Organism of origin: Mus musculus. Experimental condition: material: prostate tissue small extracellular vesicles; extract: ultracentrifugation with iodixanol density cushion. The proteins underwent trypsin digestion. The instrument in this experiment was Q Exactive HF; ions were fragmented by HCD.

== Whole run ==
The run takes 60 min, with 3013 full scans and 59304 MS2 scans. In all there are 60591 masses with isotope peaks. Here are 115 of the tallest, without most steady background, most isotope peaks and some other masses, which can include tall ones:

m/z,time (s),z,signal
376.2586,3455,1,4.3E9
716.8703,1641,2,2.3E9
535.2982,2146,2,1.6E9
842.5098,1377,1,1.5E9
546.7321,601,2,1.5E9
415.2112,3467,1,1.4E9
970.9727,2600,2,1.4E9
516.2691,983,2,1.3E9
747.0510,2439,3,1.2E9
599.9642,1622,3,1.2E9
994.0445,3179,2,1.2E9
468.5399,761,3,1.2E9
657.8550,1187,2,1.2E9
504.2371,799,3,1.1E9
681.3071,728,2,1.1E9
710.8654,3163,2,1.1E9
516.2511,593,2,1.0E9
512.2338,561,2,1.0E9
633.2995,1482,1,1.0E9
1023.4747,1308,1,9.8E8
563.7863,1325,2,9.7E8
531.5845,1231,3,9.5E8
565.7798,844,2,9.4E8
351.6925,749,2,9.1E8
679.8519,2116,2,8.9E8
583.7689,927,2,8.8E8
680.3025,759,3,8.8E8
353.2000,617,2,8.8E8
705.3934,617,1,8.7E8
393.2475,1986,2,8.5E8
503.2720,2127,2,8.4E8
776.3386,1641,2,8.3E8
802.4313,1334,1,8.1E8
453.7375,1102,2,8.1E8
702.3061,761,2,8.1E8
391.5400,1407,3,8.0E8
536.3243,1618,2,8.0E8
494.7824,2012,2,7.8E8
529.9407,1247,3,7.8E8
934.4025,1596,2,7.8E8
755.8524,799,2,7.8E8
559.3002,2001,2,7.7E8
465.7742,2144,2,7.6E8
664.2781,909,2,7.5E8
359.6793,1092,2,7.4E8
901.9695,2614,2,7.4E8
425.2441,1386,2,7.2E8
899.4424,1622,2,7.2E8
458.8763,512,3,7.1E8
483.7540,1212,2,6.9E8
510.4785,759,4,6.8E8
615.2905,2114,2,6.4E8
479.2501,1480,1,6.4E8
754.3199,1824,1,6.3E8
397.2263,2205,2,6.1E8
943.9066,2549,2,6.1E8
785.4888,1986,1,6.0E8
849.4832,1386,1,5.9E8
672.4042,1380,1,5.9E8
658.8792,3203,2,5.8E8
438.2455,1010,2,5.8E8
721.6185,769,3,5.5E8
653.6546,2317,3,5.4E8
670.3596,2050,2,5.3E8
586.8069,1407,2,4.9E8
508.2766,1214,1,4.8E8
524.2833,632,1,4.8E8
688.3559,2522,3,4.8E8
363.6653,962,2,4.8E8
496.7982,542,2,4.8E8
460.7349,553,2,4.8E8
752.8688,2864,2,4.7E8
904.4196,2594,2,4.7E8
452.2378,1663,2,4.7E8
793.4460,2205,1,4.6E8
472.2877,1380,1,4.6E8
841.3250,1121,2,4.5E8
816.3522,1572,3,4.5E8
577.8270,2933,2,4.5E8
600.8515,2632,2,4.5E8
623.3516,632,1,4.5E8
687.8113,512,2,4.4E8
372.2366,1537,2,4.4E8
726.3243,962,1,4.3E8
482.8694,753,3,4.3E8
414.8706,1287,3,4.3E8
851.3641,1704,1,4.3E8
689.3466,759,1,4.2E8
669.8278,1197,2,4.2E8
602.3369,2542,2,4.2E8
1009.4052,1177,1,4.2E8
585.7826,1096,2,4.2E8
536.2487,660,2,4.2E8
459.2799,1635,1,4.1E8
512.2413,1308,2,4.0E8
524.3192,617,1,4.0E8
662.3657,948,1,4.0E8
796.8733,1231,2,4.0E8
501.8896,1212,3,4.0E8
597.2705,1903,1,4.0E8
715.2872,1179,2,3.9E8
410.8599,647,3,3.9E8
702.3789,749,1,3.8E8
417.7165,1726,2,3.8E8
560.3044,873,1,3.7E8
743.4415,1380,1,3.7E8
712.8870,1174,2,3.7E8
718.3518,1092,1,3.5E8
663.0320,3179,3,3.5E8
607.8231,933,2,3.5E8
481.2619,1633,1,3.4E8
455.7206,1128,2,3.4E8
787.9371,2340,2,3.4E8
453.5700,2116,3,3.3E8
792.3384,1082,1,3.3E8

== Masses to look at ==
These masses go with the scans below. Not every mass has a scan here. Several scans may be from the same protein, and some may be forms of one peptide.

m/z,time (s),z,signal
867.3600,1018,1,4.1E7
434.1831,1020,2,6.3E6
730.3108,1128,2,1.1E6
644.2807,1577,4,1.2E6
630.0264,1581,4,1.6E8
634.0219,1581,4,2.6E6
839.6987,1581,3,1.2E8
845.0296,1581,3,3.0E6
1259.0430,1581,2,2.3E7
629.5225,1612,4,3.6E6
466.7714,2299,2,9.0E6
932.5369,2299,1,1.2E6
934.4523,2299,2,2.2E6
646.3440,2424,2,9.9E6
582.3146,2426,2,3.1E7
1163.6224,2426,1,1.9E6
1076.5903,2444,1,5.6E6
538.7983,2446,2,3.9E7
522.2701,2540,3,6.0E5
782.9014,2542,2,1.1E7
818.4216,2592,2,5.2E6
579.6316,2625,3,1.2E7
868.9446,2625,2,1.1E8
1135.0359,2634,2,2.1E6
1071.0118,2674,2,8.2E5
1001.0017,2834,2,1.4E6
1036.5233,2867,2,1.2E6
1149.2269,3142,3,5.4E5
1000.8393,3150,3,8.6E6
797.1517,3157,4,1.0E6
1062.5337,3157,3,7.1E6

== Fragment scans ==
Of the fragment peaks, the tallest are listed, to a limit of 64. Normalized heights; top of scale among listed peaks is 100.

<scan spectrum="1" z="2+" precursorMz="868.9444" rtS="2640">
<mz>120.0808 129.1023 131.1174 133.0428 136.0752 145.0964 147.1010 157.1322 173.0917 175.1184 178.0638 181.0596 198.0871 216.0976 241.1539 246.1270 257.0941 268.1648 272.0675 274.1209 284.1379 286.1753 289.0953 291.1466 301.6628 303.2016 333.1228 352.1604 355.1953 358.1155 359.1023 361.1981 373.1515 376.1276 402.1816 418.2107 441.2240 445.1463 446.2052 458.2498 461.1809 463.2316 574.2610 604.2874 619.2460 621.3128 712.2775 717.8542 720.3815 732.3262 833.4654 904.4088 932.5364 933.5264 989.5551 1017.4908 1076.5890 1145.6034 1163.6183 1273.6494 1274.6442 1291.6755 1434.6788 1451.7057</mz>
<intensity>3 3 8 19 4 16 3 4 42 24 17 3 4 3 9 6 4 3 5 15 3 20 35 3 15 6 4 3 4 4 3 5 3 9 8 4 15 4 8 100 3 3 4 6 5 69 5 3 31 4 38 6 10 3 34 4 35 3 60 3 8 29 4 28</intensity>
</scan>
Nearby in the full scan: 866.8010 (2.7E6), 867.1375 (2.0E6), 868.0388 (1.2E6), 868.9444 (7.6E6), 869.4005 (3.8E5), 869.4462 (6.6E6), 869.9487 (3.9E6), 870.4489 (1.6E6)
Suggested sequence: TAIC(+57.02)QSSGVIVYPWR
Conf.: near certain
Could also be: nothing close
Fragment annotation:
458.2498: y3
621.3128: y4
1163.6183: y10
173.0917: b2
833.4654: y6
1076.5890: y9
289.0953: int. C(+57.02)Q
989.5551: y8
720.3815: y5
1291.6755: y11
1451.7057: y12
175.1184: y1
286.1753: b3
133.0428: imm(C(cam))
145.0964: a2
274.1209: int. IC(+57.02)
441.2240: y3-NH3
932.5364: y7
376.1276: int. C(+57.02)QS
402.1816: int. IC(+57.02)Q
446.2052: b4
1274.6442: y11-NH3
604.2874: y4-NH3
904.4088: b9
246.1270: int. IC(+57.02)-CO
361.1981: y2
198.0871: int. QS-H2O
136.0752: imm(Y)
1434.6788: y12-NH3
418.2107: a4
358.1155: int. C(+57.02)QS-H2O
574.2610: b5
268.1648: b3-H2O
284.1379: int. PW
216.0976: int. QS
1145.6034: y10-H2O

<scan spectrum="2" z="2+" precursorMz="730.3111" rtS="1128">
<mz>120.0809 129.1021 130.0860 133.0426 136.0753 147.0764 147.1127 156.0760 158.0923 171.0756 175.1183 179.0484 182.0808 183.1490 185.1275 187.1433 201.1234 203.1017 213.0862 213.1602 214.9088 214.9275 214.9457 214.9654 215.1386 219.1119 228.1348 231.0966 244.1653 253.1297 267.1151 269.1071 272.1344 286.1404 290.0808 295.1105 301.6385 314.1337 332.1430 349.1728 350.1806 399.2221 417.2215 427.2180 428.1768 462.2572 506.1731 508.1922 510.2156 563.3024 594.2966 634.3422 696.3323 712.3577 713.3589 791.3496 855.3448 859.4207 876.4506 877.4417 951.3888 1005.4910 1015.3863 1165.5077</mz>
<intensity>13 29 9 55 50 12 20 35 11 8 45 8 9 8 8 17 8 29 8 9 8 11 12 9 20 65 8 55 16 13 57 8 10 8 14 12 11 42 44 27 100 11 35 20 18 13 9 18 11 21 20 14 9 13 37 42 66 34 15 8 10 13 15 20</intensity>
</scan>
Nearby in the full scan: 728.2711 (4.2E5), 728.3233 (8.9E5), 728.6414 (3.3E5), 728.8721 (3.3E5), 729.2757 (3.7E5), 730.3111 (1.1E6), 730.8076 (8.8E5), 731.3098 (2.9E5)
Suggested sequence: TETLC(+57.02)PM(+15.99)TC(+57.02)PPH
Conf.: likely
Could also be: TETLC(+57.02)P(+15.99)MTC(+57.02)PPH [long shot]
Fragment annotation, taking the likeliest candidate:
350.1806: y3
855.3448: y7
231.0966: b2
133.0426: imm(C(cam))
332.1430: b3
314.1337: b3-H2O
791.3496: y7-CH4SO
156.0760: y1
203.1017: a2
427.2180: b4-H2O
1165.5077: y10-CH4SO
428.1768: y7++
508.1922: y8++
253.1297: y2
510.2156: y4
506.1731: int. C(+57.02)PM(+15.99)T
213.0862: b2-H2O

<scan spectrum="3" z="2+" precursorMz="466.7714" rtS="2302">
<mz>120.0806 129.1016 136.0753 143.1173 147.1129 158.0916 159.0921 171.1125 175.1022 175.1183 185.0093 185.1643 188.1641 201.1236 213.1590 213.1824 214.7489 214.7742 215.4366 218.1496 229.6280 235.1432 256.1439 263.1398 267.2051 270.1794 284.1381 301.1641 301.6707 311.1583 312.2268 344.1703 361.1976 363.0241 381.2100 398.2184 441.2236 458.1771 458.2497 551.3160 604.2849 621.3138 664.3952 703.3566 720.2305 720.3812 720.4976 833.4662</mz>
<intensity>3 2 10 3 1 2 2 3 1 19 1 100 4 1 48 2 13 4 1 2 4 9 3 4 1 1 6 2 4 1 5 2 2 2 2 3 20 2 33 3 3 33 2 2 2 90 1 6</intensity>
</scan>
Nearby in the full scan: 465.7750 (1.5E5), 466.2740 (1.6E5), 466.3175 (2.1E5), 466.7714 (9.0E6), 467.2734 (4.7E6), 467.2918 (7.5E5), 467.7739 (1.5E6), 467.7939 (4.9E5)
Relative to scan 1, the neutral mass is about 804.35 Da lighter. Recurring here: that scan's y1, y2, y3, y4, y5 and y6.
Suggested sequence: VIVYPWR
Conf.: near certain
Could also be: nothing close
Fragment annotation:
185.1643: a2
720.3812: y5
213.1590: b2
621.3138: y4
458.2497: y3
441.2236: y3-NH3
175.1183: y1
136.0753: imm(Y)
235.1432: int. VY-CO
833.4662: y6
284.1381: int. PW
312.2268: b3
263.1398: int. VY
604.2849: y4-NH3
256.1439: int. PW-CO
344.1703: y2-NH3
361.1976: y2
158.0916: y1-NH3
159.0921: imm(W)
703.3566: y5-NH3
311.1583: y4++

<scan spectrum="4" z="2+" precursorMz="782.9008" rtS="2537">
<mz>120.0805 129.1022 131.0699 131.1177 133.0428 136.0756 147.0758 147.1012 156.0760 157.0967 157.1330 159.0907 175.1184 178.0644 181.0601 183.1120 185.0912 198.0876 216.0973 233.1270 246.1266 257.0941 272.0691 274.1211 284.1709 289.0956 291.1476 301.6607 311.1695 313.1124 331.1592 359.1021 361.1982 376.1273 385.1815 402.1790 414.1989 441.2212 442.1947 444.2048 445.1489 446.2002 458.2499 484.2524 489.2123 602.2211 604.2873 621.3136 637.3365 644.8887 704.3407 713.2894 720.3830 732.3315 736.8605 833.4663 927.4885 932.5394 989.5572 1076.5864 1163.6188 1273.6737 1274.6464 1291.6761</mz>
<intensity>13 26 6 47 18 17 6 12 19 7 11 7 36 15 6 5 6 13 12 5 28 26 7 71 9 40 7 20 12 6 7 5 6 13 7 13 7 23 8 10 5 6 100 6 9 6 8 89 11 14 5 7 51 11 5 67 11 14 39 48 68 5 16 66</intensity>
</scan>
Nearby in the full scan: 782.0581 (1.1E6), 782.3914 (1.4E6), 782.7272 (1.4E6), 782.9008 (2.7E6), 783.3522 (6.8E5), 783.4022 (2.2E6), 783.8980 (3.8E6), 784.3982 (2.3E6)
Relative to scan 1, the neutral mass is about 172.09 Da lighter. Recurring here: that scan's y4, y5, y6, y7, y8, y9, y10 and y11. Moved by the same mass: that scan's b4 to 274.1211 (b2 here), b5 to 402.1790 (b3 here), b9 to 732.3315 (b7 here).
Suggested sequence: IC(+57.02)QSSGVIVYPWR
Conf.: near certain
Could also be: nothing close
Fragment annotation:
458.2499: y3
621.3136: y4
274.1211: b2
1163.6188: y10
833.4663: y6
1291.6761: y11
720.3830: y5
1076.5864: y9
289.0956: int. C(+57.02)Q
989.5572: y8
175.1184: y1
246.1266: a2
129.1022: int. GV-CO
441.2212: y3-NH3
133.0428: imm(C(cam))
136.0756: imm(Y)
1274.6464: y11-NH3
932.5394: y7
376.1273: int. C(+57.02)QS
402.1790: b3
198.0876: int. QS-H2O
216.0973: int. QS
637.3365: y11-H2O++
732.3315: b7
489.2123: b4
604.2873: y4-NH3
331.1592: int. SSGV
157.0967: int. GV
159.0907: imm(W)
361.1982: y2
704.3407: a7
1273.6737: y11-H2O

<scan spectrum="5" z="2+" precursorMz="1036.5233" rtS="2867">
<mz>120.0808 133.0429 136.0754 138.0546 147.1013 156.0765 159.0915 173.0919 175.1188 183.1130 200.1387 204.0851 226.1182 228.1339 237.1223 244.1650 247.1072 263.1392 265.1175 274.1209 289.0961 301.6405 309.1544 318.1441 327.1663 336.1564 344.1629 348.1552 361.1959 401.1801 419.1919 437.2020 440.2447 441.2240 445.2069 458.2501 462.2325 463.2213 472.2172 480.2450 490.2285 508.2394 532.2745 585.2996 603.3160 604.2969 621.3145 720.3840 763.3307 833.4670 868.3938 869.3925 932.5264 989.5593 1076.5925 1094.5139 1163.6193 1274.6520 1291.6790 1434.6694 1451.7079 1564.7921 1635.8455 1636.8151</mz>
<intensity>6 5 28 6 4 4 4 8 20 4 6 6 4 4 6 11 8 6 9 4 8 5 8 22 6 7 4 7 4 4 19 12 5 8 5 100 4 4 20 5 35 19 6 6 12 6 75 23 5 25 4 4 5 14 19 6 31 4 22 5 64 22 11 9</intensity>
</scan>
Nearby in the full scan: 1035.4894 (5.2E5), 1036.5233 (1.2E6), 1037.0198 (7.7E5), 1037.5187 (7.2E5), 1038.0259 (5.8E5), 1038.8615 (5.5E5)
Against scan 1, the neutral mass is about 335.16 Da heavier. Shared peaks include that scan's y3, y5, y6, y7, y8, y9, y10 and y11. Moved by the same mass: scan 1's b2 to 508.2394 (b5 here).
Suggested sequence: ATYTAIC(+57.02)QSSGVIVYPWR
Conf.: near certain
Could also be: nothing close
Fragment annotation:
458.2501: y3
621.3145: b6
1451.7079: b14
490.2285: b5-H2O
1163.6193: y10
136.0754: imm(Y)
833.4670: y6
720.3840: y5
1564.7921: y13
1291.6790: y11
318.1441: b3-H2O
175.1188: y1
419.1919: b4-H2O
508.2394: b5
1076.5925: y9
989.5593: y8
437.2020: b4
603.3160: b6-H2O
1635.8455: y14
265.1175: int. TY
441.2240: y3-NH3
173.0919: b2
289.0961: int. C(+57.02)Q
247.1072: int. TY-H2O
336.1564: b3
263.1392: int. VY
237.1223: int. TY-CO
480.2450: a5
133.0429: imm(C(cam))
932.5264: y7
1274.6520: y11-NH3
159.0915: imm(W)
361.1959: y2
274.1209: int. IC(+57.02)

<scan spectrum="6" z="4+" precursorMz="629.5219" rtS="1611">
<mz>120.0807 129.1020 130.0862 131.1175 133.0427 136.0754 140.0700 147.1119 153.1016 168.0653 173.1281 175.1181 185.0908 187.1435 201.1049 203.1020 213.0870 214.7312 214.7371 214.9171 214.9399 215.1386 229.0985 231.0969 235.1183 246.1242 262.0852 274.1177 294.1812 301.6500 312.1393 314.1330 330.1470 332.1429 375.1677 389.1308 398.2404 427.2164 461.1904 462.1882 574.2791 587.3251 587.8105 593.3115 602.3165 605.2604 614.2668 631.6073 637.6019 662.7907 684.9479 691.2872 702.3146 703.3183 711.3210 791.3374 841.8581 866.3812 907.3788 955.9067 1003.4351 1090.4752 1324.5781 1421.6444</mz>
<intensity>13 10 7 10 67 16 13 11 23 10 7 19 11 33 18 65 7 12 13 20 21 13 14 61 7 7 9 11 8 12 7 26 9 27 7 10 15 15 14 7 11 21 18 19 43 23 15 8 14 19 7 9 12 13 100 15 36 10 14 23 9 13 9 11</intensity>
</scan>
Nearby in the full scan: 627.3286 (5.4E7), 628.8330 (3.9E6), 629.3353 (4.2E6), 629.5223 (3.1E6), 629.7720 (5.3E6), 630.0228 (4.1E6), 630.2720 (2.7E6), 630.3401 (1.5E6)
Suggested sequence: TETLC(+57.02)PMTC(+57.02)PPHS(-18.01)H(+15.99)YELC(+57.02)QR
Conf.: long shot
Could also be: nothing close
Fragment annotation:
711.3210: y11++
133.0427: imm(C(cam))
203.1020: a2
231.0969: b2
841.8581: y13++
187.1435: int. TL-CO
332.1429: b3
314.1330: b3-H2O
955.9067: y15++
605.2604: b5
662.7907: y10++
175.1181: y1
201.1049: int. PM-CO
136.0754: imm(Y)
791.3374: y12++
614.2668: y9++
427.2164: b4-H2O
637.6019: y15+++
907.3788: y14++
229.0985: int. PM
215.1386: int. TL
1090.4752: y8
702.3146: b6
1421.6444: y11
389.1308: int. C(+57.02)PM
262.0852: int. TC(+57.02)
1003.4351: y7-H2O
1324.5781: y10
330.1470: int. PMT
235.1183: int. PH
375.1677: int. TLC(+57.02)
684.9479: b17+++
312.1393: int. PMT-H2O
213.0870: b2-H2O

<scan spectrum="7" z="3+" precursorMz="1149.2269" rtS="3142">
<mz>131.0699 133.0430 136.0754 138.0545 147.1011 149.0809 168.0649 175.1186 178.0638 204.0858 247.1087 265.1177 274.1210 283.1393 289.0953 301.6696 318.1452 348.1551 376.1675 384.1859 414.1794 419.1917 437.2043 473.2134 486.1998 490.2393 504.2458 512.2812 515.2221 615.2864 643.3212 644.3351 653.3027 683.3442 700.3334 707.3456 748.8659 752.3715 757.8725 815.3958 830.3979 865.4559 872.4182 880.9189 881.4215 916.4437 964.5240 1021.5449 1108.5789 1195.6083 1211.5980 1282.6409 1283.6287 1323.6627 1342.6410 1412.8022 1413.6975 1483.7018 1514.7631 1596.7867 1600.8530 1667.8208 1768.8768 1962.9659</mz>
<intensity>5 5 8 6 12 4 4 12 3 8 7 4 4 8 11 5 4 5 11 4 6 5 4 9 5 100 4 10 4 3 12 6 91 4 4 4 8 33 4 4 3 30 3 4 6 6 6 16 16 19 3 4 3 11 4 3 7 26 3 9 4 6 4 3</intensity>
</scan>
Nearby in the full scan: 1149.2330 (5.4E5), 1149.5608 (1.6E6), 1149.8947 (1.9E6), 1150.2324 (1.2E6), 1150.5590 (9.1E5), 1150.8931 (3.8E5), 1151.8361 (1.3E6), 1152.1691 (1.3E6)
Suggested sequence: MPGQTKPLC(+57.02)DTLATYTAIC(+57.02)QSSGVIVYPW(+31.99)R
Conf.: very likely
Could also be: nothing close
Fragment annotation:
490.2393: y3
653.3027: y4
752.3715: y5
865.4559: y6
1483.7018: y12
1195.6083: y10
1108.5789: y9
1021.5449: y8
175.1186: y1
643.3212: b6
289.0953: int. C(+57.02)Q
1323.6627: y11
512.2812: int. PGQTK
473.2134: y3-NH3
1596.7867: y13
136.0754: imm(Y)
748.8659: b14-H2O++
283.1393: int. PGQ
247.1087: int. TY-H2O
1413.6975: b13
881.4215: b16-H2O++ M+1
964.5240: y7
414.1794: b4
916.4437: b17-H2O++
1667.8208: y14
133.0430: imm(C(cam))
486.1998: int. PLC(+57.02)D
1342.6410: b12
437.2043: int. ATYT
384.1859: int. PGQT
515.2221: b5
880.9189: b16-H2O++
1768.8768: y15
265.1177: int. TY
757.8725: b14++
707.3456: b13++
274.1210: int. LC(+57.02)
700.3334: int. PLC(+57.02)DTL
1962.9659: b18
830.3979: b15-H2O++
615.2864: b11++

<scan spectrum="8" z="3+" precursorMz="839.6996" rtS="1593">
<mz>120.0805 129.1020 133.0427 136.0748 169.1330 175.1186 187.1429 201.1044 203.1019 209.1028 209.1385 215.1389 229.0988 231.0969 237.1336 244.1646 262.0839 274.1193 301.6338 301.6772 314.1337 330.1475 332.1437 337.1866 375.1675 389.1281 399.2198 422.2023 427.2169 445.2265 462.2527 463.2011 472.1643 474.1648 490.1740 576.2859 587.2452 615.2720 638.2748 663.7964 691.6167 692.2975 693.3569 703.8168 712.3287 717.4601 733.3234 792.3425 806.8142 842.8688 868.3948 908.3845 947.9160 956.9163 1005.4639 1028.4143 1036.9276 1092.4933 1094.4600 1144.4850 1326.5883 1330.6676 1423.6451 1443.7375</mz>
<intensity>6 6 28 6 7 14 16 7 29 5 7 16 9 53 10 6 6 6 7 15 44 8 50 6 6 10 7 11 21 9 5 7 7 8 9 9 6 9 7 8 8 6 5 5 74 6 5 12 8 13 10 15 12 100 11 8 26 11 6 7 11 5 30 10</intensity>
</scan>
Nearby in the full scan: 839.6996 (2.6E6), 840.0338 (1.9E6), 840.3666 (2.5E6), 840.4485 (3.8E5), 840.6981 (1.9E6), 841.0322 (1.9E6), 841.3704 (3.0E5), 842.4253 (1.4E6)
Suggested sequence: TETLC(+57.02)PMTC(+57.02)PPHSHYELC(+57.02)QR
Conf.: near certain
Could also be: nothing close
Fragment annotation:
956.9163: y15++
712.3287: y11++
231.0969: b2
332.1437: b3
314.1337: b3-H2O
1423.6451: y11
203.1019: a2
133.0427: imm(C(cam))
1036.9276: y16++
427.2169: b4-H2O
187.1429: int. TL-CO
215.1389: int. TL
908.3845: y14++
175.1186: y1
842.8688: y13++
792.3425: y12++
947.9160: y15-H2O++
1326.5883: y10
1092.4933: y8
1005.4639: y7
868.3948: y6
389.1281: int. C(+57.02)PM
615.2720: y9++
576.2859: y4
490.1740: int. C(+57.02)PMT
445.2265: b4
229.0988: int. PM
1028.4143: y16-NH3++
663.7964: y10++
330.1475: int. PMT
201.1044: int. PM-CO
463.2011: y3
262.0839: int. TC(+57.02)
375.1675: int. TLC(+57.02)
274.1193: int. LC(+57.02)
587.2452: b5-H2O
136.0748: imm(Y)
703.8168: y11-NH3++

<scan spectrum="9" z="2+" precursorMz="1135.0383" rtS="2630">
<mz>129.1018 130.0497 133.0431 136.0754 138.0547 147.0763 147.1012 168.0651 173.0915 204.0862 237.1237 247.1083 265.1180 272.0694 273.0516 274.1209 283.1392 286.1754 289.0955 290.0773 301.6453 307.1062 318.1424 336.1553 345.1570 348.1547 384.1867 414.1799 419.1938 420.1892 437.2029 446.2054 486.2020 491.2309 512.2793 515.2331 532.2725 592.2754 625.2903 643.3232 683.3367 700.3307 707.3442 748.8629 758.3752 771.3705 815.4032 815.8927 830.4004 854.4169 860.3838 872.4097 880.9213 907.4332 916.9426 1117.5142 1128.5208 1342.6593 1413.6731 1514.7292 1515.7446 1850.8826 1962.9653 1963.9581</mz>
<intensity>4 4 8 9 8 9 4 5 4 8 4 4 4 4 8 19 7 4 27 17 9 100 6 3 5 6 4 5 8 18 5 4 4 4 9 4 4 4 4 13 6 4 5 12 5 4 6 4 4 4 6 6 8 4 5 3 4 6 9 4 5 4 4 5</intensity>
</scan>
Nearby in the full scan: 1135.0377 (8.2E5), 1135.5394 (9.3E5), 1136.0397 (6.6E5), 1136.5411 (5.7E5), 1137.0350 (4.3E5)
Relative to scan 7, this peptide measures about 1176.60 Da lighter. The peaks in common include that scan's b4, b5, b6, b12, b13, b13++ and b18. Shifted by that mass: that scan's y12 to 307.1062 (y2 here), y13 to 420.1892 (y3 here), y14 to 491.2309 (y4 here), y15 to 592.2754 (y5 here).
Suggested sequence: MPGQTKPLC(+57.02)DTLATYTAIC(+57.02)Q
Conf.: near certain
Could also be: nothing close
Fragment annotation:
307.1062: y2
289.0955: y2-H2O
274.1209: int. LC(+57.02)
420.1892: y3
290.0773: y2-NH3
643.3232: b6
748.8629: b14-H2O++
1413.6731: b13
512.2793: int. PGQTK
136.0754: imm(Y)
147.0763: y1
133.0431: imm(C(cam))
880.9213: b16-H2O++
283.1392: int. PGQ
1342.6593: b12
318.1424: int. ATY-H2O
707.3442: b13++
345.1570: int. AIC(+57.02)
414.1799: b4
916.9426: b17-NH3++
1963.9581: b18 M+1
437.2029: int. ATYT
1515.7446: b14 M+1
592.2754: y5
1128.5208: b10
830.4004: b15-H2O++
130.0497: y1-NH3
265.1180: int. TY
515.2331: b5
384.1867: int. PGQT
286.1754: int. TLA
446.2054: int. TAIC(+57.02)
1514.7292: b14
491.2309: y4
700.3307: int. PLC(+57.02)DTL
1962.9653: b18
237.1237: int. TY-CO
486.2020: int. PLC(+57.02)D
173.0915: int. AT
247.1083: int. TY-H2O
336.1553: int. ATY

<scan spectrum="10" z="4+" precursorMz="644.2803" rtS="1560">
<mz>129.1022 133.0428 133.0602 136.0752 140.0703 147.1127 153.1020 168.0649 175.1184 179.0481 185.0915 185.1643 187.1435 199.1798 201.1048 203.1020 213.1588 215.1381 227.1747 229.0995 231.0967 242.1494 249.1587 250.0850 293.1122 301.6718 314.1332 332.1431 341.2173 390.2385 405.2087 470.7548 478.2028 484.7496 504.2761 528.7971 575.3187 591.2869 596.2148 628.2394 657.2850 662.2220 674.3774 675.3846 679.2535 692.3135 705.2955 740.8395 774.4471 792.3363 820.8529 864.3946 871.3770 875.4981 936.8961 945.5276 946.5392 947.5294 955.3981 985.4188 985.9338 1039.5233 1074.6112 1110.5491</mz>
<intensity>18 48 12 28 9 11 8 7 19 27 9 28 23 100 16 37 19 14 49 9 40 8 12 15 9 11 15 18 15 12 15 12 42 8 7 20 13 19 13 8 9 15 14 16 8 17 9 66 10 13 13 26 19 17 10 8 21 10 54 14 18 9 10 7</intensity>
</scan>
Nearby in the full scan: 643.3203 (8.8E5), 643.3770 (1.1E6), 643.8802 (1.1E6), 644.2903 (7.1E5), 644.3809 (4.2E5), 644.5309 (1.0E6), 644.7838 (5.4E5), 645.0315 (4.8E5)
Suggested sequence: TETLC(+57.02)PMTC(+57.02)PPH(+57.02)SHYELC(+57.02)QR
Conf.: long shot
Could also be: TETLC(+57.02)PMTC(+57.02)PPHSH(+57.02)YELC(+57.02)QR [long shot]; TETLC(+57.02)PMTC(+57.02)PPHSHYE(+57.02)LC(+57.02)QR [long shot]
Fragment annotation, taking the likeliest candidate:
740.8395: y11++
133.0428: imm(C(cam))
231.0967: b2
203.1020: a2
136.0752: imm(Y)
175.1184: y1
871.3770: y13++
332.1431: b3
692.3135: y10++
314.1332: b3-H2O
985.4188: y15++
820.8529: y12++
936.8961: y14++
657.2850: y15+++

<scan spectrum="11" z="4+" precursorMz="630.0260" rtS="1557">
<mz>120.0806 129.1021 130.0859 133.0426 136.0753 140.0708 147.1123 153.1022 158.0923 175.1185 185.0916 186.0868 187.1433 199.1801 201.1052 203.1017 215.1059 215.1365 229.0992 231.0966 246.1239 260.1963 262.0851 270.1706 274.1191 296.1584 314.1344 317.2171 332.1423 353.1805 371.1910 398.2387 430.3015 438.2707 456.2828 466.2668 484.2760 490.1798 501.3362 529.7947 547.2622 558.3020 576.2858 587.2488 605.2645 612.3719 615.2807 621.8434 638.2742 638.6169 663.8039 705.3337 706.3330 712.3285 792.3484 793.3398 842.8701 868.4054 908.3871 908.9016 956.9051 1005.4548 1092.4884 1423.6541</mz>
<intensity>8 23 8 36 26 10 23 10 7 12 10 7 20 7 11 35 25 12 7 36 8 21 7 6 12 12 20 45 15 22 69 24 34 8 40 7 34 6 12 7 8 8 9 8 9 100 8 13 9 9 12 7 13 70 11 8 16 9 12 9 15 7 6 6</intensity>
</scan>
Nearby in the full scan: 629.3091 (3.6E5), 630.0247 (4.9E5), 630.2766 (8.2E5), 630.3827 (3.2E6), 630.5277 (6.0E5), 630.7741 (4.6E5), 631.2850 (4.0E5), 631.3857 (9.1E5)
Same neutral mass as scan 8, at another charge. Shared peaks include scan 8's y9++, y10++, y11, y11++, y12++, y13++, y14++ and y15++.
Suggested sequence: TETLC(+57.02)PMTC(+57.02)PPHSHYELC(+57.02)QR
Conf.: near certain
Could also be: nothing close
Fragment annotation:
712.3285: y11++
231.0966: b2
133.0426: imm(C(cam))
203.1017: a2
136.0753: imm(Y)
314.1344: b3-H2O
842.8701: y13++
956.9051: y15++
332.1423: b3
175.1185: y1
908.3871: y14++
663.8039: y10++
792.3484: y12++
605.2645: b5
576.2858: y4
868.4054: y6
638.2742: y15+++
615.2807: y9++
587.2488: b5-H2O
158.0923: y1-NH3
705.3337: y5
1005.4548: y7
1092.4884: y8
490.1798: int. C(+57.02)PMT
1423.6541: y11

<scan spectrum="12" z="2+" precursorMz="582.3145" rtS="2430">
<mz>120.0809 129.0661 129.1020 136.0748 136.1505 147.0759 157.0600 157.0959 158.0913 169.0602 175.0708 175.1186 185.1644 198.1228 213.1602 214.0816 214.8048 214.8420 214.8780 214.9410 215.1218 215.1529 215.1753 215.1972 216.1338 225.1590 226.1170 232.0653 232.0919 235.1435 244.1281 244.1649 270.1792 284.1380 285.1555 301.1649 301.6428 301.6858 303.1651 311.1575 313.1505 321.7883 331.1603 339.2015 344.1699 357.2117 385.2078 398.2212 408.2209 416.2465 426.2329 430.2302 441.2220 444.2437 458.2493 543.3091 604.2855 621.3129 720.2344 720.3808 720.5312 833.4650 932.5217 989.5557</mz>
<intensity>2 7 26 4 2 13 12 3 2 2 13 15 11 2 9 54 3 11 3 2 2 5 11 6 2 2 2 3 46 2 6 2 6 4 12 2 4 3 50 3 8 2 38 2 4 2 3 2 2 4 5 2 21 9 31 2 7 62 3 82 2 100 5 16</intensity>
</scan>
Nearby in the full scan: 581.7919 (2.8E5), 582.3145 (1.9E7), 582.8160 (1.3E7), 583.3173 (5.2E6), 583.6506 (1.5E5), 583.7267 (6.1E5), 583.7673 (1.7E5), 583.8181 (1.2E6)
Compared with scan 3, this peptide measures about 231.09 Da heavier. The peaks in common include that scan's y1, y3, y4, y5 and y6. Moved by the same mass: that scan's b2 to 444.2437 (b5 here), b3 to 543.3091 (b6 here).
Suggested sequence: SSGVIVYPWR
Conf.: near certain
Could also be: nothing close
Fragment annotation:
833.4650: y6
720.3808: y5
621.3129: y4
214.0816: b3-H2O
303.1651: a4
232.0919: b3
331.1603: b4
458.2493: y3
129.1020: int. GV-CO
441.2220: y3-NH3
989.5557: y8
175.1186: y1
175.0708: b2
147.0759: a2
157.0600: b2-H2O
185.1644: int. VI-CO
444.2437: b5
213.1602: int. VI
313.1505: b4-H2O
604.2855: y4-NH3
244.1281: int. SGV
270.1792: int. GVI
426.2329: b5-H2O
416.2465: a5
284.1380: int. PW
344.1699: y2-NH3
136.0748: imm(Y)
157.0959: int. GV
357.2117: int. SGVI
543.3091: b6
158.0913: y1-NH3
226.1170: int. SGV-H2O

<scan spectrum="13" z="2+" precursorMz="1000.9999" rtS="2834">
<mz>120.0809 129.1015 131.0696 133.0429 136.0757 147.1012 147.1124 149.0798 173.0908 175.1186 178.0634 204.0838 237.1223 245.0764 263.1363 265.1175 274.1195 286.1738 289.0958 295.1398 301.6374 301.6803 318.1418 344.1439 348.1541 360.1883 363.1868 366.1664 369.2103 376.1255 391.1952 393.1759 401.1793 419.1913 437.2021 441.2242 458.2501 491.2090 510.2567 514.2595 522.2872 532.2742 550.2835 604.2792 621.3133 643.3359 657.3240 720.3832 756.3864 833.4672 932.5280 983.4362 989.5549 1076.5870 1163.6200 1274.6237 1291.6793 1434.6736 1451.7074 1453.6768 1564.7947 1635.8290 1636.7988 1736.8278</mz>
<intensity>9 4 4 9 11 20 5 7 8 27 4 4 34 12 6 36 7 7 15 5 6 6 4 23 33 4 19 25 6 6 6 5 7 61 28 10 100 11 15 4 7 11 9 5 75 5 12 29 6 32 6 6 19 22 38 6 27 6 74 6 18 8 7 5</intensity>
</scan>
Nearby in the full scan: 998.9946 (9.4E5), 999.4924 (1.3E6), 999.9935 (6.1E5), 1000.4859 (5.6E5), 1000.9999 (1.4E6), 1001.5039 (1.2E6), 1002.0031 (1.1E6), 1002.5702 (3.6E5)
Compared with scan 5, the neutral mass is about 71.05 Da lighter. Shared peaks include that scan's y6, y7, y8, y9, y10, y11, y13 and y14. Moved by the same mass: scan 5's b3 to 265.1175 (b2 here), b5 to 437.2021 (b4 here).
Suggested sequence: TYTAIC(+57.02)QSSGVIVYPWR
Conf.: near certain
Could also be: nothing close
Fragment annotation:
458.2501: y3
621.3133: y4
1451.7074: y12
419.1913: b4-H2O
1163.6200: y10
265.1175: b2
237.1223: a2
348.1541: b3-H2O
833.4672: y6
720.3832: y5
437.2021: b4
1291.6793: y11
175.1186: y1
366.1664: b3
1076.5870: y9
989.5549: y8
1564.7947: y13
289.0958: int. C(+57.02)Q
532.2742: b5-H2O
136.0757: imm(Y)
441.2242: y3-NH3
550.2835: b5
133.0429: imm(C(cam))
1635.8290: y14
173.0908: int. TA
286.1738: int. TAI
274.1195: int. IC(+57.02)
263.1363: int. VY
932.5280: y7
1434.6736: y12-NH3
376.1255: int. C(+57.02)QS
360.1883: int. VYP

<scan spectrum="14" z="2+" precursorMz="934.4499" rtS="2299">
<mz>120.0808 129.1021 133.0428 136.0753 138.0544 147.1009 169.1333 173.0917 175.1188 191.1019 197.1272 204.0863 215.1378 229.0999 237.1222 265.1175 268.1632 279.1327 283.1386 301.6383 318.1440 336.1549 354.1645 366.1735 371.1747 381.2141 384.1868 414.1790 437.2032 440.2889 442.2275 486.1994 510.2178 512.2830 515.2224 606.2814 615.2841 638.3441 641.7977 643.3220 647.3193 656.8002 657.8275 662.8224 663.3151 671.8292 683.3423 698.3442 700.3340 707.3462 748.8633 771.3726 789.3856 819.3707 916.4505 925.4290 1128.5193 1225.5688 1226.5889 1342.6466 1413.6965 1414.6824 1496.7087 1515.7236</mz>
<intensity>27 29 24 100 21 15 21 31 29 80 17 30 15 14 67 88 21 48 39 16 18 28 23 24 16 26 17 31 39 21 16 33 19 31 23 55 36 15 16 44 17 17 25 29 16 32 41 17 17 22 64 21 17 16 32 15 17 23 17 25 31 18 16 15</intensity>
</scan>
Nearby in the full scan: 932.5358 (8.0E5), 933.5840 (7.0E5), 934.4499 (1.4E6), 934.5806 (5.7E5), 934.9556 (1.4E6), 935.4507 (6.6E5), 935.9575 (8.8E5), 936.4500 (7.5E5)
Compared with scan 9, this peptide measures about 401.18 Da lighter. The peaks in common include scan 9's b4, b5, b6, b10, b12 and b13++. Moved by the same mass: scan 9's y5 to 191.1019 (y2 here).
Suggested sequence: MPGQTKPLC(+57.02)DTLATYTA
Conf.: near certain
Could also be: nothing close
Fragment annotation:
136.0753: imm(Y)
265.1175: int. TY
191.1019: y2
237.1222: int. TY-CO
748.8633: b14-H2O++
606.2814: b11-H2O++
643.3220: b6
283.1386: int. PGQ
437.2032: y4-H2O
615.2841: b11++
486.1994: int. PLC(+57.02)D
671.8292: b12++
512.2830: int. PGQTK
173.0917: y2-H2O
414.1790: b4
662.8224: b12-H2O++
336.1549: y3-H2O
1342.6466: b12
133.0428: imm(C(cam))
354.1645: y3
515.2224: b5
1225.5688: y11
707.3462: b13++
440.2889: int. TKPL
700.3340: int. PLC(+57.02)DTL
698.3442: b13-H2O++
197.1272: int. TL-H2O
384.1868: int. PGQT
1128.5193: b10
663.3151: b12-NH3++
371.1747: int. PLC(+57.02)
1496.7087: b14-H2O
215.1378: int. TL
229.0999: b2

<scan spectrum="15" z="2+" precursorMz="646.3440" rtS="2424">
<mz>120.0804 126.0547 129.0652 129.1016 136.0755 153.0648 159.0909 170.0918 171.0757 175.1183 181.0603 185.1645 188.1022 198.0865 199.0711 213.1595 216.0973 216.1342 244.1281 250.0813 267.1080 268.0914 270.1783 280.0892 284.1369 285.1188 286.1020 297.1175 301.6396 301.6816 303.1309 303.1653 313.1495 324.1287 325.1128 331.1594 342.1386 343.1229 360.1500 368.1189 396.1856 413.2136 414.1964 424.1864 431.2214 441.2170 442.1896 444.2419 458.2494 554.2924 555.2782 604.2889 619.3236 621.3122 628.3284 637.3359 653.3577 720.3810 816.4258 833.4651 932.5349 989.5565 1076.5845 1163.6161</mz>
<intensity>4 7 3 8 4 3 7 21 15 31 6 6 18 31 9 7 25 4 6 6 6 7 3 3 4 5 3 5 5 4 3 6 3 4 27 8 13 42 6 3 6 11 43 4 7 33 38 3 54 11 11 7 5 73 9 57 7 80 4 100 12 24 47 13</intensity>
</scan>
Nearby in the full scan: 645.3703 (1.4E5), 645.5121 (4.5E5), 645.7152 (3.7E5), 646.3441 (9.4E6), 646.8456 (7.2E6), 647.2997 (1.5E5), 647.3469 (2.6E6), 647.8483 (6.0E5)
Relative to scan 12, the neutral mass is about 128.06 Da heavier. The peaks in common include that scan's y1, y3, y4, y5, y6 and y8. Shifted by that mass: that scan's b2 to 303.1309 (b3 here), b3 to 360.1500 (b4 here).
Suggested sequence: QSSGVIVYPWR
Conf.: near certain
Could also be: nothing close
Fragment annotation:
833.4651: y6
720.3810: y5
621.3122: y4
637.3359: precursor-H2O++
458.2494: y3
1076.5845: y9
343.1229: b4-NH3
442.1896: b5-NH3
175.1183: y1
198.0865: b2-H2O
216.0973: b2
989.5565: y8
188.1022: a2
1163.6161: y10
342.1386: b4-H2O
932.5349: y7
554.2924: b6-H2O
555.2782: b6-NH3
199.0711: b2-NH3
331.1594: int. SSGV
213.1595: int. VI
604.2889: y4-NH3
653.3577: b7-H2O
159.0909: imm(W)
360.1500: b4
185.1645: int. VI-CO
244.1281: int. SGV
285.1188: b3-H2O
816.4258: b8-H2O
136.0755: imm(Y)
284.1369: int. PW
270.1783: int. GVI
286.1020: b3-NH3
303.1309: b3

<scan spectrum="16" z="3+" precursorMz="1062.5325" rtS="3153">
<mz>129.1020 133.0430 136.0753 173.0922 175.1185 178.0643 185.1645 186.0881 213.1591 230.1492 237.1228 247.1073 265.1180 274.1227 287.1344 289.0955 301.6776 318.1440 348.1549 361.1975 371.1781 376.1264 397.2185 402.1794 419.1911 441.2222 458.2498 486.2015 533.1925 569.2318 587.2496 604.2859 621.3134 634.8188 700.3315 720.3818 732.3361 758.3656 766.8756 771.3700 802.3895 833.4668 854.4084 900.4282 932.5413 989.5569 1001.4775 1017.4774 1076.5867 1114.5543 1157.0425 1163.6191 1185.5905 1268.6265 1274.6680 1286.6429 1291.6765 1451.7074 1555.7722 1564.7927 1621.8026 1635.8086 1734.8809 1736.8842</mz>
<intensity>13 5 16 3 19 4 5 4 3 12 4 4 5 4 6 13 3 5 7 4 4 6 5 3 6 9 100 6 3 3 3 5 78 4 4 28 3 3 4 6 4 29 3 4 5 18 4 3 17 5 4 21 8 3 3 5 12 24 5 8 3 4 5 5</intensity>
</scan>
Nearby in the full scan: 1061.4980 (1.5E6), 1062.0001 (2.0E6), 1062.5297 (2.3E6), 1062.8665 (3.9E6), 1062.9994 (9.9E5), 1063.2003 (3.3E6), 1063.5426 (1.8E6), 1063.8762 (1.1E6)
Relative to scan 5, the neutral mass is about 1113.54 Da heavier. The peaks in common include scan 5's y5, y6, y7, y8, y9, y10, y11 and y13. Moved by the same mass: scan 5's b2 to 1286.6429 (b12 here), b6 to 1734.8809 (b16 here).
Suggested sequence: GQTKPLC(+57.02)DTLATYTAIC(+57.02)QSSGVIVYPWR
Conf.: near certain
Could also be: nothing close
Fragment annotation:
458.2498: y3
621.3134: y4
833.4668: y6
720.3818: y5
1451.7074: y12
1163.6191: y10
175.1185: y1
989.5569: y8
1076.5867: y9
136.0753: imm(Y)
289.0955: int. C(+57.02)Q
1291.6765: y11
230.1492: int. TK
441.2222: y3-NH3
1564.7927: y13
1185.5905: b11
486.2015: int. PLC(+57.02)D
376.1264: int. C(+57.02)QS
287.1344: b3
185.1645: int. VI-CO
1114.5543: b10
1286.6429: b12
932.5413: y7
1734.8809: b16
1555.7722: y27-H2O++
604.2859: y4-NH3
1736.8842: y15
133.0430: imm(C(cam))
397.2185: b4-H2O
265.1180: int. TY
766.8756: b14-H2O++
634.8188: b12-H2O++
802.3895: b15-H2O++
700.3315: int. PLC(+57.02)DTL
186.0881: b2
274.1227: int. LC(+57.02)
900.4282: b8
237.1228: int. TY-CO
247.1073: int. TY-H2O
1001.4775: b9
361.1975: y2
173.0922: int. AT
587.2496: int. PLC(+57.02)DT
1268.6265: b12-H2O
213.1591: int. VI
402.1794: int. IC(+57.02)Q

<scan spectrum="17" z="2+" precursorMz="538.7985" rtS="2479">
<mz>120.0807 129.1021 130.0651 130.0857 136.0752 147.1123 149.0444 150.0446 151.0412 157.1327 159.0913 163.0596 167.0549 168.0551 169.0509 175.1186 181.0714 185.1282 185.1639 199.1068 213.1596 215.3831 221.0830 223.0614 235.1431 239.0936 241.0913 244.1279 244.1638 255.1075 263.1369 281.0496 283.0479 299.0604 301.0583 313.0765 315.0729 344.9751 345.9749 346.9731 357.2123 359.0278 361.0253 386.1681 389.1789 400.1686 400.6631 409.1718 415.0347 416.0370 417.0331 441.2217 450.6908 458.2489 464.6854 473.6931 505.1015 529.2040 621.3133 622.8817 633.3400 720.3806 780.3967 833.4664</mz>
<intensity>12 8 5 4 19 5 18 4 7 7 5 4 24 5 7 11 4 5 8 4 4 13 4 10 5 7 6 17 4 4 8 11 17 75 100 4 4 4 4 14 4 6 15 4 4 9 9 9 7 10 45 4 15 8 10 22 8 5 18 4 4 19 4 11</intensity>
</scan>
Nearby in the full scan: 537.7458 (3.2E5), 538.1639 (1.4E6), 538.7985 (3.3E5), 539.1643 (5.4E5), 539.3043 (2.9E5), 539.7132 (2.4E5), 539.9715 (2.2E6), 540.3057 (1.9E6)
Compared with scan 12, the neutral mass is about 87.03 Da lighter. Recurring here: that scan's y1, y3, y4, y5 and y6. Moved by the same mass: that scan's b4 to 244.1279 (b3 here), b5 to 357.2123 (b4 here).
Suggested sequence: SGVIVYPWR
Conf.: near certain
Could also be: nothing close
Fragment annotation:
136.0752: imm(Y)
720.3806: y5
621.3133: y4
244.1279: b3
175.1186: y1
833.4664: y6
458.2489: y3
159.0913: imm(W)
357.2123: b4
441.2217: y3-NH3

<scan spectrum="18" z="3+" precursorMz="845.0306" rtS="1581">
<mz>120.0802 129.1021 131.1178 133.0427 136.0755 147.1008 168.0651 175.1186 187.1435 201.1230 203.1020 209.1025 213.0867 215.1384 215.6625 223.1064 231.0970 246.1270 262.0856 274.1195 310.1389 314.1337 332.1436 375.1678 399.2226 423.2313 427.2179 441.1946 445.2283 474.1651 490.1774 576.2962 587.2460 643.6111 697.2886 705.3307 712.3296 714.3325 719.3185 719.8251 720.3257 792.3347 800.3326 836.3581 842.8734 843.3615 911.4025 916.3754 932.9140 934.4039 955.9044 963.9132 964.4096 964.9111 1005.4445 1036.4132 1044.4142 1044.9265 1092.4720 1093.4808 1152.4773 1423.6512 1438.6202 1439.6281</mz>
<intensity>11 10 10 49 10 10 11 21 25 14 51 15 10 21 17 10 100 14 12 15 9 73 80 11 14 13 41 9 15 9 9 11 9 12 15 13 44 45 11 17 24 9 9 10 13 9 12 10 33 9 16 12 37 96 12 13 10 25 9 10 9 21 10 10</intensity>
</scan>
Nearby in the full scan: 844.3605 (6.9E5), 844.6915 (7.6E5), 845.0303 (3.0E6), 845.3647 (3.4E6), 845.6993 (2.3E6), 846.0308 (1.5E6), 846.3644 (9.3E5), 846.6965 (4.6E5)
Against scan 8, the neutral mass is about 15.99 Da heavier. Recurring here: scan 8's y1, y4, y7, y8, y11, y11++, y12++ and y13++. Shifted by that mass, divided by the ion's charge: scan 8's y14++ to 916.3754, y15++ to 964.9111, y16++ to 1044.9265.
Suggested sequence: TETLC(+57.02)PM(+15.99)TC(+57.02)PPHSHYELC(+57.02)QR
Conf.: near certain
Could also be: nothing close
Fragment annotation:
231.0970: b2
964.9111: y15++
332.1436: b3
314.1337: b3-H2O
203.1020: a2
133.0427: imm(C(cam))
712.3296: y11++
427.2179: b4-H2O
932.9140: y15-CH4SO++
187.1435: int. TL-CO
1044.9265: y16++
175.1186: y1
1423.6512: y11
215.1384: int. TL
955.9044: y15-H2O++
445.2283: b4
274.1195: int. LC(+57.02)
246.1270: int. LC(+57.02)-CO
705.3307: y5
1036.4132: y16-NH3++
842.8734: y13++
1005.4445: y7
262.0856: int. TC(+57.02)
375.1678: int. TLC(+57.02)
576.2962: y4
1093.4808: y8 M+1
136.0755: imm(Y)
213.0867: b2-H2O
916.3754: y14++
587.2460: b5-H2O
1092.4720: y8
792.3347: y12++

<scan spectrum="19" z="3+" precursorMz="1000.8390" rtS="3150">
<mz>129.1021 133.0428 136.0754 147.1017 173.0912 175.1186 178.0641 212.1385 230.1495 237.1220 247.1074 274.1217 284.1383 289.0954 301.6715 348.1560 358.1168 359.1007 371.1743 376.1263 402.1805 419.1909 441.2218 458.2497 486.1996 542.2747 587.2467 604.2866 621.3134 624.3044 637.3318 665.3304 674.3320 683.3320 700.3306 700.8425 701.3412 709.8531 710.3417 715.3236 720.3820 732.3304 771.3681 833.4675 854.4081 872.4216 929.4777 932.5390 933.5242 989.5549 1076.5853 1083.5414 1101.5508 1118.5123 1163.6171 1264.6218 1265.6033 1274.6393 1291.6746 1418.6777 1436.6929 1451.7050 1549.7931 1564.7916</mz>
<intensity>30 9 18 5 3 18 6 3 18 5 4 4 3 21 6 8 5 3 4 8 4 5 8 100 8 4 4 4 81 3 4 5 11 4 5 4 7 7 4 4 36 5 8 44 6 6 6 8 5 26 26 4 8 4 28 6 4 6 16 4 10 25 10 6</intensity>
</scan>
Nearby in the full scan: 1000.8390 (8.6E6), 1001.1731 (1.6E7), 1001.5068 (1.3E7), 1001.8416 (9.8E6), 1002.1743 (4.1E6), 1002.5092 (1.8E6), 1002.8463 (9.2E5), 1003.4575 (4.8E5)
Relative to scan 16, the neutral mass is about 185.08 Da lighter. Shared peaks include that scan's y6, y7, y8, y9, y10, y11, y12 and y13. Moved by the same mass: scan 16's b10 to 929.4777 (b8 here), b12 to 1101.5508 (b10 here), b16 to 1549.7931 (b14 here).
Suggested sequence: TKPLC(+57.02)DTLATYTAIC(+57.02)QSSGVIVYPWR
Conf.: near certain
Could also be: nothing close
Fragment annotation:
458.2497: y3
621.3134: y4
833.4675: y6
720.3820: y5
1163.6171: y10
1076.5853: y9
989.5549: y8
1451.7050: y12
289.0954: int. C(+57.02)Q
230.1495: b2
136.0754: imm(Y)
175.1186: y1
1291.6746: y11
674.3320: b12-H2O++
1549.7931: b14
133.0428: imm(C(cam))
376.1263: int. C(+57.02)QS
441.2218: y3-NH3
1101.5508: b10
486.1996: int. PLC(+57.02)D
932.5390: y7
709.8531: b13-H2O++
1564.7916: y13
929.4777: b8
1264.6218: b11
1274.6393: y11-NH3
358.1168: int. C(+57.02)QS-H2O
700.3306: int. PLC(+57.02)DTL
604.2866: y4-NH3
587.2467: int. PLC(+57.02)DT
274.1217: int. LC(+57.02)
542.2747: b10-H2O++
402.1805: int. IC(+57.02)Q
683.3320: b12++
1083.5414: b10-H2O
710.3417: b13-NH3++
371.1743: int. PLC(+57.02)
637.3318: y11-H2O++
284.1383: int. PW
212.1385: b2-H2O
173.0912: int. AT
624.3044: b11-NH3++

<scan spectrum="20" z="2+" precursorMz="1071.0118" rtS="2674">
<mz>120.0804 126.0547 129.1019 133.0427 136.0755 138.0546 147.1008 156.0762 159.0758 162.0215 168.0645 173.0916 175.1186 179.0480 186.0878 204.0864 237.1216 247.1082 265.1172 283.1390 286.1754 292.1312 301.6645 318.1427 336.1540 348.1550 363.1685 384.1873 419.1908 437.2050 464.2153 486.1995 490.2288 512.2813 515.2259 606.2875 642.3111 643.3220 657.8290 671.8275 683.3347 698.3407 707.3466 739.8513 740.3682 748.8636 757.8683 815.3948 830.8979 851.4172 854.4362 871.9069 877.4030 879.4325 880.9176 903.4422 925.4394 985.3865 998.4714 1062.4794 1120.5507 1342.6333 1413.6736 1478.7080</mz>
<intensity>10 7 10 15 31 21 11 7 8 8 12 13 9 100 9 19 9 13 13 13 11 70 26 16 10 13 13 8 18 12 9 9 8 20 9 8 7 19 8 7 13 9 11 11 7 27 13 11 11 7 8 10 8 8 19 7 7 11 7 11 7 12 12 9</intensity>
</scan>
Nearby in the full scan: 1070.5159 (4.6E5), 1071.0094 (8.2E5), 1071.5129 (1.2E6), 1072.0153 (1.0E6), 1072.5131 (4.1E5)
Against scan 9, the neutral mass is about 128.05 Da lighter. Recurring here: scan 9's b5, b6, b12, b13 and b13++. Shifted by that mass: that scan's y2 to 179.0480 (y1 here), y3 to 292.1312 (y2 here), y4 to 363.1685 (y3 here), y5 to 464.2153 (y4 here).
Suggested sequence: MPGQTKPLC(+57.02)DTLATYTAIC(+57.02)
Conf.: near certain
Could also be: nothing close
Fragment annotation:
179.0480: y1
292.1312: y2
136.0755: imm(Y)
748.8636: b14-H2O++
512.2813: int. PGQTK
880.9176: b16-H2O++
643.3220: b6
318.1427: int. ATY-H2O
133.0427: imm(C(cam))
265.1172: int. TY
173.0916: int. AT
757.8683: b14++
283.1390: int. PGQ
247.1082: int. TY-H2O
363.1685: y3
1342.6333: b12
1413.6736: b13
1062.4794: precursor-NH3++
707.3466: b13++
286.1754: int. TLA
336.1540: int. ATY
237.1216: int. TY-CO
464.2153: y4
486.1995: int. PLC(+57.02)D
698.3407: b13-H2O++
515.2259: b5
186.0878: int. GQ
384.1873: int. PGQT
671.8275: b12++
740.3682: b7
925.4394: b17++

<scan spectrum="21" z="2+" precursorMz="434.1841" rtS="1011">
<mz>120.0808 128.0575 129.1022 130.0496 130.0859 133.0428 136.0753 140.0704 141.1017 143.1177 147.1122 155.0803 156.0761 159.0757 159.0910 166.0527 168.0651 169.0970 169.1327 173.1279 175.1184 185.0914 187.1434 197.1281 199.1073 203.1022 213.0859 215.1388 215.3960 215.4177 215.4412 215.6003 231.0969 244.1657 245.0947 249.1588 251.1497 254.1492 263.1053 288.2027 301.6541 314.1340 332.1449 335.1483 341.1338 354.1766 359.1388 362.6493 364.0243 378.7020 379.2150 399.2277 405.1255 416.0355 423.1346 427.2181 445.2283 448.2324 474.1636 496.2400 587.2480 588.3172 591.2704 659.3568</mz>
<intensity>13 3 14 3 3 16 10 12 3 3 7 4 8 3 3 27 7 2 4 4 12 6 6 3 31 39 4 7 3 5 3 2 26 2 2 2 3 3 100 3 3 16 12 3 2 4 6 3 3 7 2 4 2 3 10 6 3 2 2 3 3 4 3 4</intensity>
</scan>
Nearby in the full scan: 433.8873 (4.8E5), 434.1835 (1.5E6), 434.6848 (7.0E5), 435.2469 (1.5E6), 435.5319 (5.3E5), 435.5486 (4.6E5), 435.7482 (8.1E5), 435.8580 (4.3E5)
Against scan 18, the neutral mass is about 1665.72 Da lighter. The peaks in common include scan 18's b2, b3 and b4.
Suggested sequence: TETLC(+57.02)PM(+15.99)
Conf.: near certain
Could also be: nothing close
Fragment annotation:
263.1053: y2
203.1022: a2
199.1073: y2-CH4SO
166.0527: y1
231.0969: b2
314.1340: b3-H2O
133.0428: imm(C(cam))
332.1449: b3
423.1346: y3
215.1388: int. TL
187.1434: int. TL-CO
359.1388: y3-CH4SO
427.2181: b4-H2O
213.0859: b2-H2O
197.1281: int. TL-H2O
587.2480: b5-H2O
445.2283: b4
245.0947: y2-H2O
405.1255: y3-H2O

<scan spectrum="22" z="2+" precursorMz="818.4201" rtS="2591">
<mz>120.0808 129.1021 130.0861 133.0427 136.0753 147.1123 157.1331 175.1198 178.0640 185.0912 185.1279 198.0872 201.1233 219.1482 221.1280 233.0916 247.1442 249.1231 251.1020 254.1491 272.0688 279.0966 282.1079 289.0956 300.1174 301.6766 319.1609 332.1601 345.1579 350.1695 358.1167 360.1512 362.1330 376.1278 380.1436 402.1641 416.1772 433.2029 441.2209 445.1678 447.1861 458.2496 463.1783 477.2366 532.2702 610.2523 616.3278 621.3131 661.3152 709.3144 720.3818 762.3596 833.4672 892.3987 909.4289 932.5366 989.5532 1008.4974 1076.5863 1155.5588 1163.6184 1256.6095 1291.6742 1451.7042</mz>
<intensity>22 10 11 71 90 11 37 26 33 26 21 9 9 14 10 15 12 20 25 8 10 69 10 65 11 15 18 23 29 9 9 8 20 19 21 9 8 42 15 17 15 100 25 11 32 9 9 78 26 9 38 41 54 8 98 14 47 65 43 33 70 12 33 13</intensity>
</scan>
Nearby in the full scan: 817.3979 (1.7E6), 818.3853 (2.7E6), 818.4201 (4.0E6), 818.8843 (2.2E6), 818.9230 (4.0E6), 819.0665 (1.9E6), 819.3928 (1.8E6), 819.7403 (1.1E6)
Against scan 4, this peptide measures about 71.04 Da heavier. The peaks in common include that scan's y4, y5, y6, y7, y8, y9, y10 and y11. Shifted by that mass: scan 4's b2 to 345.1579 (b3 here).
Suggested sequence: AIC(+57.02)QSSGVIVYPWR
Conf.: near certain
Could also be: nothing close
Fragment annotation:
458.2496: y3
136.0753: imm(Y)
621.3131: y4
133.0427: imm(C(cam))
1163.6184: y10
833.4672: y6
989.5532: y8
1076.5863: y9
720.3818: y5
157.1331: a2
1291.6742: y11
345.1579: b3
175.1198: y1
185.1279: b2
376.1278: int. C(+57.02)QS
441.2209: y3-NH3
932.5366: y7
1451.7042: y12
358.1167: int. C(+57.02)QS-H2O
360.1512: int. QSSG

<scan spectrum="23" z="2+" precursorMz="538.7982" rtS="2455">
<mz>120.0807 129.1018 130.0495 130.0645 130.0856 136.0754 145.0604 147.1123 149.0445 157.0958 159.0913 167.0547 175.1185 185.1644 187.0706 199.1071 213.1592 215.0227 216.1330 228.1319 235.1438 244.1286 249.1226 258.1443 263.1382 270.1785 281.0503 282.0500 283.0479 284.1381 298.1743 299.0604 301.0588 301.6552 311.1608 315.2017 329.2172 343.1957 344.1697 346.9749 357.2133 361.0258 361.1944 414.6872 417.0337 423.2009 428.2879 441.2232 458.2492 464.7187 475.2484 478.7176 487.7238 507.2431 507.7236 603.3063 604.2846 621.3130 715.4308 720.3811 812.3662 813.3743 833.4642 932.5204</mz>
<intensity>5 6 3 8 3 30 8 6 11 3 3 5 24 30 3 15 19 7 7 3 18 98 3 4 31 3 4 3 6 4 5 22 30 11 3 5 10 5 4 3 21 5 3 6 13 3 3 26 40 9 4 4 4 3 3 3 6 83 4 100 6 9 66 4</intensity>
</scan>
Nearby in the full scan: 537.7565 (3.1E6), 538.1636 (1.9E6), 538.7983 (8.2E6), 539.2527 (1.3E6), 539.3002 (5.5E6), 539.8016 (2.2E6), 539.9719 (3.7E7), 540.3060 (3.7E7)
Same precursor as scan 17 and at about the same time. Recurring here: that scan's b3, b4, y1, y3, y4, y5 and y6.
Suggested sequence: SGVIVYPWR
Conf.: near certain
Could also be: nothing close
Fragment annotation:
720.3811: y5
244.1286: b3
621.3130: y4
833.4642: y6
458.2492: y3
263.1382: int. VY
136.0754: imm(Y)
185.1644: int. VI-CO
441.2232: y3-NH3
175.1185: y1
357.2133: b4
213.1592: int. VI
235.1438: int. VY-CO
329.2172: a4
145.0604: b2
216.1330: a3
604.2846: y4-NH3
129.1018: int. GV-CO
284.1381: int. PW
344.1697: y2-NH3
603.3063: y4-H2O
159.0913: imm(W)
311.1608: y4++
270.1785: int. GVI
361.1944: y2
157.0958: int. GV

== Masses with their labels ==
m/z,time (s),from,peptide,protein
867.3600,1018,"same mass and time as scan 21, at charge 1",TETLC(+57.02)PM(+15.99),Fcgbpl1
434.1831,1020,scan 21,TETLC(+57.02)PM(+15.99),Fcgbpl1
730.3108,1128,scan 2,TETLC(+57.02)PM(+15.99)TC(+57.02)PPH (site uncertain),Fcgbpl1
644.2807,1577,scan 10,TETLC(+57.02)PMTC(+57.02)PPH(+57.02)SHYELC(+57.02)QR (only a guess),"Fcgbpl1, if the peptide is right"
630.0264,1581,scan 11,TETLC(+57.02)PMTC(+57.02)PPHSHYELC(+57.02)QR,Fcgbpl1
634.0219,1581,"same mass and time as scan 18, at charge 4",TETLC(+57.02)PM(+15.99)TC(+57.02)PPHSHYELC(+57.02)QR,Fcgbpl1
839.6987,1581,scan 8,TETLC(+57.02)PMTC(+57.02)PPHSHYELC(+57.02)QR,Fcgbpl1
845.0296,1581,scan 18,TETLC(+57.02)PM(+15.99)TC(+57.02)PPHSHYELC(+57.02)QR,Fcgbpl1
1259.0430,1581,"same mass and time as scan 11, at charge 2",TETLC(+57.02)PMTC(+57.02)PPHSHYELC(+57.02)QR,Fcgbpl1
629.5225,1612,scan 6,TETLC(+57.02)PMTC(+57.02)PPHS(-18.01)H(+15.99)YELC(+57.02)QR (only a guess),"Fcgbpl1, if the peptide is right"
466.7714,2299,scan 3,VIVYPWR,Fcgbpl1
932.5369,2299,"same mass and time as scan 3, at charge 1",VIVYPWR,Fcgbpl1
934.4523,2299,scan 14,MPGQTKPLC(+57.02)DTLATYTA,Fcgbpl1
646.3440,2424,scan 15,QSSGVIVYPWR,Fcgbpl1
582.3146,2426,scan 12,SSGVIVYPWR,Fcgbpl1
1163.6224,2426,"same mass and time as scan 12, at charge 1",SSGVIVYPWR,Fcgbpl1
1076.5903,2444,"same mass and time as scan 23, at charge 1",SGVIVYPWR,Fcgbpl1
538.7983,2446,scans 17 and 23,SGVIVYPWR,Fcgbpl1
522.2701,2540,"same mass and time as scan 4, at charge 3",IC(+57.02)QSSGVIVYPWR,Fcgbpl1
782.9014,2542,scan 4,IC(+57.02)QSSGVIVYPWR,Fcgbpl1
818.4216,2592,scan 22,AIC(+57.02)QSSGVIVYPWR,Fcgbpl1
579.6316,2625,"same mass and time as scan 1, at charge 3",TAIC(+57.02)QSSGVIVYPWR,Fcgbpl1
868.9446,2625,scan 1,TAIC(+57.02)QSSGVIVYPWR,Fcgbpl1
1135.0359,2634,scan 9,MPGQTKPLC(+57.02)DTLATYTAIC(+57.02)Q,Fcgbpl1
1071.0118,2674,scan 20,MPGQTKPLC(+57.02)DTLATYTAIC(+57.02),Fcgbpl1
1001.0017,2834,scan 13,TYTAIC(+57.02)QSSGVIVYPWR,Fcgbpl1
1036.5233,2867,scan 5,ATYTAIC(+57.02)QSSGVIVYPWR,Fcgbpl1
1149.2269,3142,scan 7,MPGQTKPLC(+57.02)DTLATYTAIC(+57.02)QSSGVIVYPW(+31.99)R,Fcgbpl1
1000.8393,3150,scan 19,TKPLC(+57.02)DTLATYTAIC(+57.02)QSSGVIVYPWR,Fcgbpl1
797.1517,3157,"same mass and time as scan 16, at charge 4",GQTKPLC(+57.02)DTLATYTAIC(+57.02)QSSGVIVYPWR,Fcgbpl1
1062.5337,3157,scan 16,GQTKPLC(+57.02)DTLATYTAIC(+57.02)QSSGVIVYPWR,Fcgbpl1

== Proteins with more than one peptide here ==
- Scans 1, 2, 3, 4, 5, 7, 8, 9, 11, 12, 13, 14, 15, 16, 17, 18, 19, 20, 21, 22 and 23: 18 peptides of Mucin-2 (Fcgbpl1, E9PVG8). These scans cover residues 680-729 of its 2581 residues. Scans 6 and 10 may belong here too.